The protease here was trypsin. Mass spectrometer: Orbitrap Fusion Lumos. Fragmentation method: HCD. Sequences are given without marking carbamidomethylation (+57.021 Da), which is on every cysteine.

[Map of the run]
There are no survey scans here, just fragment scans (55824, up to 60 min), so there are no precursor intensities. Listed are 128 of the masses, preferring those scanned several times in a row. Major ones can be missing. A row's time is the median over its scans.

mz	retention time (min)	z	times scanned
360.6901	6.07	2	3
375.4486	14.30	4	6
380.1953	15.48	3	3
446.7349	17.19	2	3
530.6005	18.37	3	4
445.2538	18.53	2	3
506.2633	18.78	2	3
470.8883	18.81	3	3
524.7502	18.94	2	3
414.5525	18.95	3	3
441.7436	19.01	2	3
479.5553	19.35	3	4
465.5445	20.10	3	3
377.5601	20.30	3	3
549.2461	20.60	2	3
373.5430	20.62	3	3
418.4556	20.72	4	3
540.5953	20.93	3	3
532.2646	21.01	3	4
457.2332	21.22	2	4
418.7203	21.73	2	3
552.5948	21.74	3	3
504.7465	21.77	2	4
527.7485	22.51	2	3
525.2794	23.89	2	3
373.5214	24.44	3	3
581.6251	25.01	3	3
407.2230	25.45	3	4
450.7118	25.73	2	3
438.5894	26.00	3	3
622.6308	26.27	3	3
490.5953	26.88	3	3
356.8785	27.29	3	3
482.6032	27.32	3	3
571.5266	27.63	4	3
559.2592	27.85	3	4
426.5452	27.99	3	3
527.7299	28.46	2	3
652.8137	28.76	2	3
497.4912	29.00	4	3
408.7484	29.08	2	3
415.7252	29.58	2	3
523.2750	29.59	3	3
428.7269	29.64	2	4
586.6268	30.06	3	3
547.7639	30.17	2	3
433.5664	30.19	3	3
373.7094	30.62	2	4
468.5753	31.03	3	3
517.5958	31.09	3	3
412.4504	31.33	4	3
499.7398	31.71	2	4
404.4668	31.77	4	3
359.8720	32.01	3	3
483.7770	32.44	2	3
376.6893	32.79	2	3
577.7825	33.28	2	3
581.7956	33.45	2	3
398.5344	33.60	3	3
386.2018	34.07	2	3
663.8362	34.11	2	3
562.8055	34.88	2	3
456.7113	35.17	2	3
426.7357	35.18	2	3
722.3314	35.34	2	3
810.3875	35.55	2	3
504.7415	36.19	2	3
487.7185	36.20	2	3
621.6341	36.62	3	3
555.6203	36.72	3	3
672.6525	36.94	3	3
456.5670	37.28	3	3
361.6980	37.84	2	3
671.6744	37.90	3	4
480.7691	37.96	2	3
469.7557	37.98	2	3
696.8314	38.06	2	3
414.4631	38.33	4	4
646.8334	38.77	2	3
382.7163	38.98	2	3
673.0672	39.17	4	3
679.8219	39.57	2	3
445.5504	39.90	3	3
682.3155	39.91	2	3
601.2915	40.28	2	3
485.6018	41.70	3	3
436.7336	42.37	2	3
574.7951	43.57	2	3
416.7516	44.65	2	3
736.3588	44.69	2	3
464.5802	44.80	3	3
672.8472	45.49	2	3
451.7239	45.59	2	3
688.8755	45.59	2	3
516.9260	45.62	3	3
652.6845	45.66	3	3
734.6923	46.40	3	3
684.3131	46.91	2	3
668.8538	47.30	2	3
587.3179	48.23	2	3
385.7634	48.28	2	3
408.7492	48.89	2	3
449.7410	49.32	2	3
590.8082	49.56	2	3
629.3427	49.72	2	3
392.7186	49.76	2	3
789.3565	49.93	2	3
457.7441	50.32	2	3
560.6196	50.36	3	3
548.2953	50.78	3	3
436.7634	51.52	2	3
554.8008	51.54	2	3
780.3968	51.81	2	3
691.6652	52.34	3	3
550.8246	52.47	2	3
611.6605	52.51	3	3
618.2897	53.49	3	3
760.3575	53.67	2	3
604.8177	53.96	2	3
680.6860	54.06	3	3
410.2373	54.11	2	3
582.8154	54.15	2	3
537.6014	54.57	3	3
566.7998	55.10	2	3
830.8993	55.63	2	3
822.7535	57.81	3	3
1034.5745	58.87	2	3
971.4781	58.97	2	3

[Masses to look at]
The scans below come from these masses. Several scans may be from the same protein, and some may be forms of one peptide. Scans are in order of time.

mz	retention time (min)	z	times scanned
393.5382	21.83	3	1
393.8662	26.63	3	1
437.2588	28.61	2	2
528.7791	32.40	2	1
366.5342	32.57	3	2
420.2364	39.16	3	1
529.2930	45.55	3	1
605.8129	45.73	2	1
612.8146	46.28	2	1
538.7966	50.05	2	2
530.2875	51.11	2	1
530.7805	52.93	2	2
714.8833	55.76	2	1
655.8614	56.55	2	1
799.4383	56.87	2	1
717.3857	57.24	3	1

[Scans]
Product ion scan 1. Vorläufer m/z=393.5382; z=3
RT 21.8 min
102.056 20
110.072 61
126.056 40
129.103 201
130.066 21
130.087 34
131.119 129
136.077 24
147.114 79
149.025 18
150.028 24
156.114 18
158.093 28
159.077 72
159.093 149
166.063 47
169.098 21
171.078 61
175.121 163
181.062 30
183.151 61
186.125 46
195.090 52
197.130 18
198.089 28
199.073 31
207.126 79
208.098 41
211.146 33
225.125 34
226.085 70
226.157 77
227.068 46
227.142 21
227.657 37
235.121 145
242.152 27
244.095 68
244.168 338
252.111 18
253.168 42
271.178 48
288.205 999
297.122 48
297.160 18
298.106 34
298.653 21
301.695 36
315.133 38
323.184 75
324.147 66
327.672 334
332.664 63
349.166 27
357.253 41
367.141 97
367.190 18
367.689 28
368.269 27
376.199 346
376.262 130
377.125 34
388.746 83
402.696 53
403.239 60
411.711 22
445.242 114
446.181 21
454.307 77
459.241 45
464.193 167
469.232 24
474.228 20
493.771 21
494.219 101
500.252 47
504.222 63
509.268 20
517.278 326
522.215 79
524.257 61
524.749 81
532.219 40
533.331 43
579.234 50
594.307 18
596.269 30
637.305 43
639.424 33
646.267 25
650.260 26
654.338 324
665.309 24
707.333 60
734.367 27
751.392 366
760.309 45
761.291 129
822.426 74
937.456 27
Fragment annotation: {"110.072": "imm. H", "158.093": "y1-NH3", "169.098": "int(AP)", "175.121": "y1", "207.126": "int(PH-CO)", "225.125": "b2-NH3", "235.121": "int(PH)", "242.152": "b2", "244.095": "int(QD)", "252.111": "int(HN)", "271.178": "y2-NH3", "288.205": "y2", "315.133": "int(QDA)", "327.672": "y5++", "349.166": "int(PHN)", "367.141": "int(HND)", "367.190": "y6-H2O++", "367.689": "y6-NH3++", "376.199": "y6++", "464.193": "int(PHND)", "469.232": "y8++", "500.252": "y4-NH3", "517.278": "y4", "524.257": "y9-H2O++", "524.749": "y9-NH3++", "637.305": "y5-NH3", "654.338": "y5", "734.367": "y6-NH3", "751.392": "y6", "822.426": "y7", "937.456": "y8"}
Possible identities:
1. LQDAPHNDLR - 0.99

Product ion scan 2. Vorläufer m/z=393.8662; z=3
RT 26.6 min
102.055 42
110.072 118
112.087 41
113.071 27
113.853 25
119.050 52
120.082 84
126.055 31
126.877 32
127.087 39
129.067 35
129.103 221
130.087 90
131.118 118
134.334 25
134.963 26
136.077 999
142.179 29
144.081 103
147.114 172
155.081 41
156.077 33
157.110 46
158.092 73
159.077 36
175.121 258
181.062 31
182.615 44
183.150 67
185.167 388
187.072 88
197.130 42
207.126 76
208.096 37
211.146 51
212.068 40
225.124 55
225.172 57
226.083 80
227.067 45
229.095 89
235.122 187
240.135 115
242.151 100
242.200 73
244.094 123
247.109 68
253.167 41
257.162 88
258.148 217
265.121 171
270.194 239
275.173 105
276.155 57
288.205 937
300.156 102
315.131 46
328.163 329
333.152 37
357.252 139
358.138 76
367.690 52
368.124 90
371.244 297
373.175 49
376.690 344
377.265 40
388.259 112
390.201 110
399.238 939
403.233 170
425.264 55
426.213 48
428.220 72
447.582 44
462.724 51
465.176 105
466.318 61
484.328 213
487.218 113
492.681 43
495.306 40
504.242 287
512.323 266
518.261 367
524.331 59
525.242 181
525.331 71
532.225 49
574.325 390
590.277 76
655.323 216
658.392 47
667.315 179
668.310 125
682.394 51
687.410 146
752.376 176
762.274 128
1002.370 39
Against scan 1, this peptide measures about 0.98 Da heavier. Recurring here: that scan's b2, y1 and y2. Moved by the same mass, divided by the ion's charge: that scan's y4 to 518.261, y5 to 655.323, y5++ to 328.163, y6 to 752.376, y6++ to 376.690.
Fragment annotation: {"110.072": "imm. H", "112.087": "imm. R-NH3", "157.110": "y1-H2O", "158.092": "y1-NH3", "175.121": "y1", "225.124": "b2-NH3", "242.151": "b2", "270.194": "y2-H2O", "288.205": "y2", "315.131": "int(QDA)", "328.163": "y5++", "367.690": "y6-H2O++", "368.124": "int(HN[Deamidated]D)", "376.690": "y6++", "403.233": "y3", "428.220": "b4", "465.176": "int(PHN[Deamidated]D)", "518.261": "y4", "525.242": "y9-NH3++", "655.323": "y5", "752.376": "y6"}
Possible identities:
1. LQDAPHN[Deamidated]DLR - 0.99

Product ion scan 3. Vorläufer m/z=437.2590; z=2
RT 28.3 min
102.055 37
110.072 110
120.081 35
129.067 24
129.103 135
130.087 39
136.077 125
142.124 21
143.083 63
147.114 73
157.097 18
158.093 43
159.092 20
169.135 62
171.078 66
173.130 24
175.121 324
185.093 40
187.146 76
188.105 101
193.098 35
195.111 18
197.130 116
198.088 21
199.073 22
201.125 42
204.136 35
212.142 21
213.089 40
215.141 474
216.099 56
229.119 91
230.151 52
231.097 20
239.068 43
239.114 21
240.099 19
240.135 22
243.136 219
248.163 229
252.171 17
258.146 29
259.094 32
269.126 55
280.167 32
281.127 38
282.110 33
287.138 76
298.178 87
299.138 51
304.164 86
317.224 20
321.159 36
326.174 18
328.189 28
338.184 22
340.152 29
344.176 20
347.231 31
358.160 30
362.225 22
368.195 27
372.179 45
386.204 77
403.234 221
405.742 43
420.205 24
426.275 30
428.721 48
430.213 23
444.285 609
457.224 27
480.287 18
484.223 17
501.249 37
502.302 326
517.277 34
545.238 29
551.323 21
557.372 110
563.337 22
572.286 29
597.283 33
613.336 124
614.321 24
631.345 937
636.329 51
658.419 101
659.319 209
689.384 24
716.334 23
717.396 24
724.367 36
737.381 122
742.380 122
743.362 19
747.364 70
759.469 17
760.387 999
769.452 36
Fragment annotation: {"129.103": "y1-H2O", "130.087": "y1-NH3", "147.114": "y1", "188.105": "a2", "198.088": "b2-H2O", "199.073": "b2-NH3", "216.099": "b2", "230.151": "y2-H2O", "248.163": "y2", "299.138": "b3-H2O", "347.231": "y3", "426.275": "y4-H2O", "444.285": "y4", "557.372": "y5", "658.419": "y6", "759.469": "y7"}
Possible identities:
1. NTTIPVTK - 0.99

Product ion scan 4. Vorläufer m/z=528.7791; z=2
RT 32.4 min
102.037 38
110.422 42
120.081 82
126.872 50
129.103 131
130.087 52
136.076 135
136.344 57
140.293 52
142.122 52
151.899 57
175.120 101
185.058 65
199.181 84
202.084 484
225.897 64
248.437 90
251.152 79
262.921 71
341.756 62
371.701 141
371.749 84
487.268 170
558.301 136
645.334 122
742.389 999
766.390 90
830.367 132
Fragment annotation: {"175.120": "y1", "185.058": "b2-NH3", "202.084": "b2", "371.701": "y8++", "487.268": "y5", "558.301": "y6", "645.334": "y7", "742.389": "y8"}
Possible identities:
1. SNIPSAPSAGR - 0.99

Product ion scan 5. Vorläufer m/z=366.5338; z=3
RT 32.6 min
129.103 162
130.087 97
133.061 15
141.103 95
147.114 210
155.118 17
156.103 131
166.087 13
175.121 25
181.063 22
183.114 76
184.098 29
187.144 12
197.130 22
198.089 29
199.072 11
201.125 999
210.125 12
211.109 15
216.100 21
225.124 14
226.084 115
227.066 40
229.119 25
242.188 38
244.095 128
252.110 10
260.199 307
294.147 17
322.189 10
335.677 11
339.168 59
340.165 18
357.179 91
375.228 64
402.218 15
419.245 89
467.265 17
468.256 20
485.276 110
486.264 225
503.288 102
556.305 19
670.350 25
Fragment annotation: {"175.121": "y1", "198.089": "b2-H2O", "199.072": "b2-NH3", "210.125": "y3++", "216.100": "b2", "322.189": "y2", "335.677": "y5++", "402.218": "y3-NH3", "419.245": "y3", "556.305": "y4", "670.350": "y5"}
Possible identities:
1. NTLVNHPFR - 0.90

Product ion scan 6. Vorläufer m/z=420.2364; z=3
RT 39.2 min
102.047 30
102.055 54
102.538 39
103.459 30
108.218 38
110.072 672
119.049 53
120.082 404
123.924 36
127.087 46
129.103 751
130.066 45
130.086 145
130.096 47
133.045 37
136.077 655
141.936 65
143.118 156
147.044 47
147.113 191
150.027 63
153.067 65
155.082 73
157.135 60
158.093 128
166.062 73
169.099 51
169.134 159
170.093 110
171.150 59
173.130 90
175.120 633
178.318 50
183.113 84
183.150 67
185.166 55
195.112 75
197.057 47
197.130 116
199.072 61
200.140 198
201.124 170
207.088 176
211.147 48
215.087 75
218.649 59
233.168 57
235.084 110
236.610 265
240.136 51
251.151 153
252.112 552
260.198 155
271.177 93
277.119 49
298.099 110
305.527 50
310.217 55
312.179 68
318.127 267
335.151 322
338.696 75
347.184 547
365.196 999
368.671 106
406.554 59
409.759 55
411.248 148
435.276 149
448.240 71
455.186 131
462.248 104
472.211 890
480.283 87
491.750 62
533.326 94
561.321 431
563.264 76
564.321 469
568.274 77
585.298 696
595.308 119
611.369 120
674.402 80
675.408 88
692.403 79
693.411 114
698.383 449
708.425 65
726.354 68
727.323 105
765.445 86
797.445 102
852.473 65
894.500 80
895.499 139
Fragment annotation: {"110.072": "imm. H", "133.045": "imm. C(cam)", "158.093": "y1-NH3", "169.134": "int(PV-CO)", "175.120": "y1", "183.150": "int(LP-CO)", "197.130": "int(PV)", "211.147": "int(LP)", "235.084": "b2-NH3", "236.610": "y3++", "251.151": "int(IH)", "252.112": "b2", "298.099": "int(HC)", "310.217": "int(LPV)", "318.127": "y2-NH3", "335.151": "y2", "347.184": "b3-H2O", "365.196": "b3", "455.186": "y3-NH3", "462.248": "b4", "472.211": "y3", "533.326": "a5", "561.321": "b5", "568.274": "y4-NH3", "585.298": "y4", "674.402": "b6", "698.383": "y5", "797.445": "y6", "894.500": "y7"}
Possible identities:
1. HNLPVIIHCR - 0.99

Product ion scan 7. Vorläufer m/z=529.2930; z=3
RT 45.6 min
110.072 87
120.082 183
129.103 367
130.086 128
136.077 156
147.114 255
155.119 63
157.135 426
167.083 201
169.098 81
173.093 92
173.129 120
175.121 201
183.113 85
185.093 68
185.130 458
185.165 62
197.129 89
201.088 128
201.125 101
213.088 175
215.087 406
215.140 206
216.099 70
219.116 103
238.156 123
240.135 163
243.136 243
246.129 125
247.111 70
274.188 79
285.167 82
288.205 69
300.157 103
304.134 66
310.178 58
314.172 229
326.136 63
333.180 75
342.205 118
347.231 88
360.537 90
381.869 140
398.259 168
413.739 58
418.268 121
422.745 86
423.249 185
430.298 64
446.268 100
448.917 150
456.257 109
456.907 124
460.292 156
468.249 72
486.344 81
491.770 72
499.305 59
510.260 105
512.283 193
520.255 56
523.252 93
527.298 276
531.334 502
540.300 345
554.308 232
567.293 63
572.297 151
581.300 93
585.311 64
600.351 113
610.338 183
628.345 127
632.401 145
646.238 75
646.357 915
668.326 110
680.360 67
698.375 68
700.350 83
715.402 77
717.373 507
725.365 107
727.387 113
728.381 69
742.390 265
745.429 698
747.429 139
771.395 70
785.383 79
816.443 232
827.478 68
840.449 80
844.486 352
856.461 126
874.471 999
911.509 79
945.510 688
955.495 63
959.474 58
Fragment annotation: {"129.103": "y1-H2O", "130.086": "y1-NH3", "147.114": "y1", "201.125": "y4-NH3++", "285.167": "b2", "347.231": "y3", "413.739": "y8-H2O++", "418.268": "y4", "422.745": "y8++", "499.305": "a4", "527.298": "b4", "600.351": "a5", "610.338": "b5-H2O", "628.345": "b5", "632.401": "y6", "725.365": "b6-NH3", "742.390": "b6", "747.429": "y7", "844.486": "y8"}
Possible identities:
1. RQLETNPDTIASIK - 0.99
Another precursor seems to contribute: IAEVDASVVR, charge 2, m/z 529.80; its peaks: y1 175.121, b2 185.130, y2 274.188, b3 314.172, y4 460.292, y6 646.357, y7 745.429, y8 874.471, y9 945.510

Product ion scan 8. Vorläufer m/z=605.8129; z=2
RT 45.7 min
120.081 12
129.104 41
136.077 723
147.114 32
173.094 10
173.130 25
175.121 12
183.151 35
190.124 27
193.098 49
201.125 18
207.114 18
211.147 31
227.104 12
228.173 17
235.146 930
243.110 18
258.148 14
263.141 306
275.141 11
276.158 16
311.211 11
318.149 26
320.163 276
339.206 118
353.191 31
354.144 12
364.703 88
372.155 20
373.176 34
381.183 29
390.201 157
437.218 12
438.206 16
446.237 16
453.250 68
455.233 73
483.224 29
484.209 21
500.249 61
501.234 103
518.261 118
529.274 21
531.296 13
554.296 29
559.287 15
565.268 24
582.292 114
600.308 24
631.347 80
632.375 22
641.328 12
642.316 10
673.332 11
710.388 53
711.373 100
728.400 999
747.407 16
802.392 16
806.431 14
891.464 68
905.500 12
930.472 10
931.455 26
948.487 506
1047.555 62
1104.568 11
Fragment annotation: {"129.104": "y1-H2O", "136.077": "imm. Y", "147.114": "y1", "183.151": "int(PL-CO)", "211.147": "int(PL)", "235.146": "a2", "243.110": "int(QN)", "258.148": "y2-H2O", "263.141": "b2", "276.158": "y2", "318.149": "int(GYP)", "320.163": "b3", "339.206": "int(PLQ)", "364.703": "y6++", "372.155": "int(QNQ[Deamidated])", "373.176": "y3-NH3", "390.201": "y3", "446.237": "y7++", "453.250": "int(PLQN)", "455.233": "a4", "483.224": "b4", "500.249": "y4-H2O", "501.234": "y4-NH3", "518.261": "y4", "582.292": "int(PLQNQ[Deamidated])", "631.347": "y5", "711.373": "y6-NH3", "728.400": "y6", "891.464": "y7", "931.455": "y8-NH3", "948.487": "y8", "1047.555": "y9"}
Possible identities:
1. YVGYPLQNQ[Deamidated]K - 0.98

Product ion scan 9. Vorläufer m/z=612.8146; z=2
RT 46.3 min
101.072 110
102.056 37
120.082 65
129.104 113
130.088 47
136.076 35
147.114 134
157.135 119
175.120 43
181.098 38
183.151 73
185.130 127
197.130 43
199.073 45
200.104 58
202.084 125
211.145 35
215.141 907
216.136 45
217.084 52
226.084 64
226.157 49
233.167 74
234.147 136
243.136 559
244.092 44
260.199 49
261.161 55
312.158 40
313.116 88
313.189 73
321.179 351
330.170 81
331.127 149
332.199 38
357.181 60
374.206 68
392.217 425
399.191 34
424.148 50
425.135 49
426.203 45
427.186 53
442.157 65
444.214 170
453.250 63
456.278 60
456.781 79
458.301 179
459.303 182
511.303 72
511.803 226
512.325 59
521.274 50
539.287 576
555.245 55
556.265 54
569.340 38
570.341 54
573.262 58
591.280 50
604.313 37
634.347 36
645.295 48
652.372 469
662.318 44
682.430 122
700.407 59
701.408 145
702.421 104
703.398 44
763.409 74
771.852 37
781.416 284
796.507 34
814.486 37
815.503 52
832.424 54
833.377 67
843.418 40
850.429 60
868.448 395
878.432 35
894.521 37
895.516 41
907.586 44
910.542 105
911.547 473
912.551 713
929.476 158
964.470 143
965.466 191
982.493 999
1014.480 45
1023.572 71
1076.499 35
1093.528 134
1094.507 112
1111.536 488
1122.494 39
Fragment annotation: {"102.056": "imm. E", "120.082": "imm. F", "129.104": "y1-H2O", "130.088": "y1-NH3", "147.114": "y1", "199.073": "int(SE-H2O)", "202.084": "int(NS)", "215.141": "a2", "216.136": "y2-H2O", "217.084": "int(SE)", "226.084": "int(EN-H2O)", "233.167": "int(LF-CO)", "234.147": "y2", "243.136": "b2", "244.092": "int(EN)", "261.161": "int(LF)", "312.158": "int(SEL-H2O)", "313.116": "int(ENS-H2O)", "321.179": "y3", "330.170": "int(SEL)", "331.127": "int(ENS)", "332.199": "int(LFA)", "357.181": "b3", "374.206": "y4-H2O", "392.217": "y4", "426.203": "b4-H2O", "427.186": "b4-NH3", "444.214": "b4", "521.274": "y5-H2O", "539.287": "y5", "555.245": "b5-H2O", "573.262": "b5", "652.372": "y6", "763.409": "y7-H2O", "781.416": "y7", "868.448": "y8", "965.466": "y9-NH3", "982.493": "y9", "1093.528": "y10-H2O", "1094.507": "y10-NH3", "1111.536": "y10"}
Possible identities:
1. IENSELFASSK - 0.99

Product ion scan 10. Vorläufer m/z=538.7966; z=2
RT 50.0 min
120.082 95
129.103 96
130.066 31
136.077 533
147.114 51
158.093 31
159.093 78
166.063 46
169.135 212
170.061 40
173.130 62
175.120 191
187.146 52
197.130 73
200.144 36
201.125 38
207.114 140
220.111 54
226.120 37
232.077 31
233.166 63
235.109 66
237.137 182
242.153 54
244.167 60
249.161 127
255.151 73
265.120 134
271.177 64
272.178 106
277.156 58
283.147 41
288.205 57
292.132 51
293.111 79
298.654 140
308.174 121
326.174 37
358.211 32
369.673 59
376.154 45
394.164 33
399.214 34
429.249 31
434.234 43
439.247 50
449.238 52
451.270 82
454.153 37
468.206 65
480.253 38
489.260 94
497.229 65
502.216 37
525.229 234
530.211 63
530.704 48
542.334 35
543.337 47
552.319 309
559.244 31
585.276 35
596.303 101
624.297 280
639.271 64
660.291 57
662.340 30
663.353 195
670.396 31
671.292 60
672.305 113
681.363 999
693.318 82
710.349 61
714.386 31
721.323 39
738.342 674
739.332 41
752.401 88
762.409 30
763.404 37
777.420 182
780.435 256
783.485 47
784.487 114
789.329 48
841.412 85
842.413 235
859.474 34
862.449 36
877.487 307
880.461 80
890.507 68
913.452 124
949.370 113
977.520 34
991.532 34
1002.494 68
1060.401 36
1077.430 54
Fragment annotation: {"129.103": "y1-H2O", "147.114": "y1", "159.093": "imm. W", "272.178": "a2", "449.238": "y4", "777.420": "y8", "890.507": "y9", "913.452": "b9-NH3"}
Possible identities:
1. WLGGTLTNSK - 0.90

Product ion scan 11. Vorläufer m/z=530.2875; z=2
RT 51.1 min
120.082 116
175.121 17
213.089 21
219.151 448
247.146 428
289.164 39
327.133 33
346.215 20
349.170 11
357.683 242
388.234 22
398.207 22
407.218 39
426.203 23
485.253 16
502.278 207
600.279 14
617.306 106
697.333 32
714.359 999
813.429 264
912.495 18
Fragment annotation: {"120.082": "imm. F", "175.121": "y1", "213.089": "int(PD)", "219.151": "a2", "247.146": "b2", "289.164": "y3", "327.133": "int(PDN)", "346.215": "b3", "349.170": "y7-NH3++", "357.683": "y7++", "388.234": "y4", "407.218": "y8++", "426.203": "int(VPDN)", "485.253": "y5-NH3", "502.278": "y5", "600.279": "y6-NH3", "617.306": "y6", "697.333": "y7-NH3", "714.359": "y7", "813.429": "y8", "912.495": "y9"}
Possible identities:
1. FVVPDNVGGR - 0.99

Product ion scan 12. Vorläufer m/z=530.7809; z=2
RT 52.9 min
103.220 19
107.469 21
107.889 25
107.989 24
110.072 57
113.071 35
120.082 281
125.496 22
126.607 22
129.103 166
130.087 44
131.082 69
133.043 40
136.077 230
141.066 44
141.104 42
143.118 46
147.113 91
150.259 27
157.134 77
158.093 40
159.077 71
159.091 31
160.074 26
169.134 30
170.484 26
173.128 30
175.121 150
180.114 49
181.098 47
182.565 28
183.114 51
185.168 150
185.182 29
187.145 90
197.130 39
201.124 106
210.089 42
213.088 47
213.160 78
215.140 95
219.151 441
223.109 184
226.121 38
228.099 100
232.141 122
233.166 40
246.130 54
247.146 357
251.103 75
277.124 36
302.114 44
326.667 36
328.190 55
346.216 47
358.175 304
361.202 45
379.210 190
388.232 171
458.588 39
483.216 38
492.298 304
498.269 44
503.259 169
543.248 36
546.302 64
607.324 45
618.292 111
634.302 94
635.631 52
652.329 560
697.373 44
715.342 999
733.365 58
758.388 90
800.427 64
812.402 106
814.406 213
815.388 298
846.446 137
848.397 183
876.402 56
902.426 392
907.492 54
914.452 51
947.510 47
Compared with scan 11, this peptide measures about 0.99 Da heavier. The peaks in common include scan 11's b2, b3, y1 and y4. Shifted by that mass, divided by the ion's charge: scan 11's y5 to 503.259, y6 to 618.292, y7 to 715.342, y7++ to 358.175, y8 to 814.406.
Fragment annotation: {"120.082": "imm. F", "158.093": "y1-NH3", "175.121": "y1", "219.151": "a2", "232.141": "y2", "247.146": "b2", "346.216": "b3", "358.175": "y7++", "388.232": "y4", "503.259": "y5", "618.292": "y6", "715.342": "y7", "812.402": "b8-NH3", "814.406": "y8"}
Possible identities:
1. FVVPDN[Deamidated]VGGR - 0.99

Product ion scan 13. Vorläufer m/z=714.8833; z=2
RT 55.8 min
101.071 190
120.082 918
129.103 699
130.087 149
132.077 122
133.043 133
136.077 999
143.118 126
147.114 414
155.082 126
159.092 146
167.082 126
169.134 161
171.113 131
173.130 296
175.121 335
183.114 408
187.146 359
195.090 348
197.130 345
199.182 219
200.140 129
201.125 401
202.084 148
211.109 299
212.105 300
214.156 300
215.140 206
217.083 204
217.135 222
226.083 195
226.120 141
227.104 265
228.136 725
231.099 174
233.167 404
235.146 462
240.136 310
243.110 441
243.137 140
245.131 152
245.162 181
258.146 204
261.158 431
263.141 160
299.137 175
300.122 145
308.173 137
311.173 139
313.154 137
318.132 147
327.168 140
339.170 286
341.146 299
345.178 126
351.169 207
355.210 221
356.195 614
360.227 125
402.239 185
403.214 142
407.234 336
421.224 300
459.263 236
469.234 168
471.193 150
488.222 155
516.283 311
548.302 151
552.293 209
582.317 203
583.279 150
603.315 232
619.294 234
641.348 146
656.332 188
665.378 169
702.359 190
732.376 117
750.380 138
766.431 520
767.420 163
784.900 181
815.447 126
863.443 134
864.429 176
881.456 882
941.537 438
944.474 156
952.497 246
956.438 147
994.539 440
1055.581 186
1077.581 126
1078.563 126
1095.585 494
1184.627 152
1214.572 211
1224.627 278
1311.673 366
Fragment annotation: {"120.082": "imm. F", "129.103": "y1-H2O", "130.087": "y1-NH3", "147.114": "y1", "217.135": "a2", "245.131": "b2", "261.158": "y2", "360.227": "y3", "471.193": "b4-NH3", "488.222": "b4", "641.348": "y11++", "941.537": "y8", "956.438": "b8", "1055.581": "y9", "1184.627": "y10"}
Possible identities:
1. FPENPEIEIVNK - 0.90
Another precursor seems to contribute: LTFDTTFSPNTGK, charge 2, m/z 714.86; its peaks: b2 215.140, y5 516.283, y6 603.315, y7 750.380, y11 1214.572

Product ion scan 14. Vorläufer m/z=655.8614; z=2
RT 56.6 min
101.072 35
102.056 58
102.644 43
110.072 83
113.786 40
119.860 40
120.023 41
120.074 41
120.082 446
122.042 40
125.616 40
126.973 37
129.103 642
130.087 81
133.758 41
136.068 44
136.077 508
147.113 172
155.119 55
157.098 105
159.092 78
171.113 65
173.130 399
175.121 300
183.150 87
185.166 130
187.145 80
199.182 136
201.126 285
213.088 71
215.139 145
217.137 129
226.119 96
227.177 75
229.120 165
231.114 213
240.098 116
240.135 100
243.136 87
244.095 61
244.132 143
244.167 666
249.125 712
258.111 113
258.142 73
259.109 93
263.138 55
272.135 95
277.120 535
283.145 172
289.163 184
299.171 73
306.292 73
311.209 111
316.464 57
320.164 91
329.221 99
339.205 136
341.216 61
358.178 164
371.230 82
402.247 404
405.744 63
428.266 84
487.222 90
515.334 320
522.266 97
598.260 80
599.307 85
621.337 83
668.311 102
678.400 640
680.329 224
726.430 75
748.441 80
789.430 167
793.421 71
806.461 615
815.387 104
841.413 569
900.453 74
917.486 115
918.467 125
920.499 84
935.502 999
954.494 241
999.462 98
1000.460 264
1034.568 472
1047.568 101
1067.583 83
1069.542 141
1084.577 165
Fragment annotation: {"129.103": "a2", "130.087": "y1-NH3", "136.077": "imm. Y", "147.113": "y1", "157.098": "b2", "226.119": "b3-H2O", "244.132": "b3", "244.167": "y2", "320.164": "int(GYV)", "339.205": "b4-H2O", "371.230": "int(GSLI)", "522.266": "y4", "621.337": "y5", "841.413": "y7", "954.494": "y8", "1067.583": "y9"}
Possible identities:
1. VGSLIGYVYDPK - 0.99

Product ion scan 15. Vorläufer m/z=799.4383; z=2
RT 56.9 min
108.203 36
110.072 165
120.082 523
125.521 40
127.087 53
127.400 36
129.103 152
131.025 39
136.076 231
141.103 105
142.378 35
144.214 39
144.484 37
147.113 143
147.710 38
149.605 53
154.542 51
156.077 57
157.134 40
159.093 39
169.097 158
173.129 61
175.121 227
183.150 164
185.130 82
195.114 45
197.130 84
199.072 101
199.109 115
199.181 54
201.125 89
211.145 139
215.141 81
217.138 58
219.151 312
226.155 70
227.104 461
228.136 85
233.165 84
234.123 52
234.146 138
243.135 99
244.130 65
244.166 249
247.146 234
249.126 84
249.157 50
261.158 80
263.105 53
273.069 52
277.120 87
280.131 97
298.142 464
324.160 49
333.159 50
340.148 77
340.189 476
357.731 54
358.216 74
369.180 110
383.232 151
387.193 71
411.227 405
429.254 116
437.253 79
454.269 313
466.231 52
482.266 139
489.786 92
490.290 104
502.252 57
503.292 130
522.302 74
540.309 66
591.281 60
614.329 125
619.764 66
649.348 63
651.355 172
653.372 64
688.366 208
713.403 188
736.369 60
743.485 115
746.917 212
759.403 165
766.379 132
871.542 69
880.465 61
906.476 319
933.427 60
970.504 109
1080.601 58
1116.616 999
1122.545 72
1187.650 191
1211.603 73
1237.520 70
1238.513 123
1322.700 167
Fragment annotation: {"120.082": "imm. F", "129.103": "y1-H2O", "141.103": "a2", "147.113": "y1", "169.097": "b2", "280.131": "b3-H2O", "298.142": "b3", "340.189": "int(PEL)", "358.216": "int(PIF)", "383.232": "a4", "387.193": "y3-NH3", "411.227": "b4", "429.254": "int(APIF)", "454.269": "a5", "482.266": "b5", "503.292": "y4", "614.329": "y5-NH3", "688.366": "y6", "759.403": "y7", "906.476": "y8", "1116.616": "y10", "1187.650": "y11", "1322.700": "b13"}
Possible identities:
1. APELAPIFAGQVQEK - 0.99

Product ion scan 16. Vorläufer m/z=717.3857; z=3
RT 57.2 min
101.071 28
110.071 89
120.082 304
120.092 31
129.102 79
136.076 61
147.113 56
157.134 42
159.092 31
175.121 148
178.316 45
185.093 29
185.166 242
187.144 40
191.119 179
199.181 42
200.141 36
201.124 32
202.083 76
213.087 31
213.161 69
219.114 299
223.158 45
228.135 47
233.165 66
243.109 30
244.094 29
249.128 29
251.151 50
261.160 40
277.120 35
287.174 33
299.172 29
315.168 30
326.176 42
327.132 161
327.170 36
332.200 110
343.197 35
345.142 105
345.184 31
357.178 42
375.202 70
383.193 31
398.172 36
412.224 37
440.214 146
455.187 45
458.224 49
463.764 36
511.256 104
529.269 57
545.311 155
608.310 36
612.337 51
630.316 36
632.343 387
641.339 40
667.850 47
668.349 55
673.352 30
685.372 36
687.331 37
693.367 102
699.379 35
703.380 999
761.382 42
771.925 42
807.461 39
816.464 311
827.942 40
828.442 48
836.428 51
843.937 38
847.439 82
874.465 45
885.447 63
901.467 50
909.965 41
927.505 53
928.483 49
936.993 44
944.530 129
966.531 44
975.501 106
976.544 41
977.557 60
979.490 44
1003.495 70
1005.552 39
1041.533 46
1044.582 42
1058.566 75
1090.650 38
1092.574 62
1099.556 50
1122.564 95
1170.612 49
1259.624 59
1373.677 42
Fragment annotation: {"101.071": "imm. Q", "120.082": "imm. F", "175.121": "y1", "191.119": "a2", "200.141": "int(NL-CO)", "219.114": "b2", "228.135": "int(NL)", "233.165": "int(LF-CO)", "243.109": "int(NQ)", "244.094": "int(EN)", "249.128": "int(FE-CO)", "261.160": "int(LF)", "277.120": "int(FE)", "332.200": "b3", "357.178": "int(ENL)", "375.202": "y3", "463.764": "y9-H2O++", "545.311": "y5", "608.310": "b5", "632.343": "y6", "667.850": "b11++", "668.349": "b11++ M+1", "685.372": "y7-H2O", "703.380": "y7", "771.925": "y14++", "816.464": "y8", "827.942": "y15-NH3++", "828.442": "y15-NH3++ M+1", "836.428": "y15++", "847.439": "b7-H2O", "901.467": "y16-NH3++", "909.965": "y16++", "927.505": "y9-NH3", "944.530": "y9", "966.531": "y17++", "979.490": "b8", "1041.533": "y10-NH3", "1058.566": "y10", "1092.574": "b9"}
Possible identities:
1. FALFEKENLNQIASGIAER - 0.99

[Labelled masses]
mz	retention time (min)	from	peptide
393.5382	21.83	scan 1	LQDAPHNDLR
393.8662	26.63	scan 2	LQDAPHN[Deamidated]DLR
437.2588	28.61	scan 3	NTTIPVTK
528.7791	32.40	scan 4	SNIPSAPSAGR
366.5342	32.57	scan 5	NTLVNHPFR
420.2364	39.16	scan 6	HNLPVIIHCR
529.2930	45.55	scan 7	RQLETNPDTIASIK
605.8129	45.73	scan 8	YVGYPLQNQ[Deamidated]K
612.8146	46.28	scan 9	IENSELFASSK
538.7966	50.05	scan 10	WLGGTLTNSK
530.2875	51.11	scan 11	FVVPDNVGGR
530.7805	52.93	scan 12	FVVPDN[Deamidated]VGGR
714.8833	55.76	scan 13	FPENPEIEIVNK
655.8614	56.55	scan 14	VGSLIGYVYDPK
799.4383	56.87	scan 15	APELAPIFAGQVQEK
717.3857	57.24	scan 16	FALFEKENLNQIASGIAER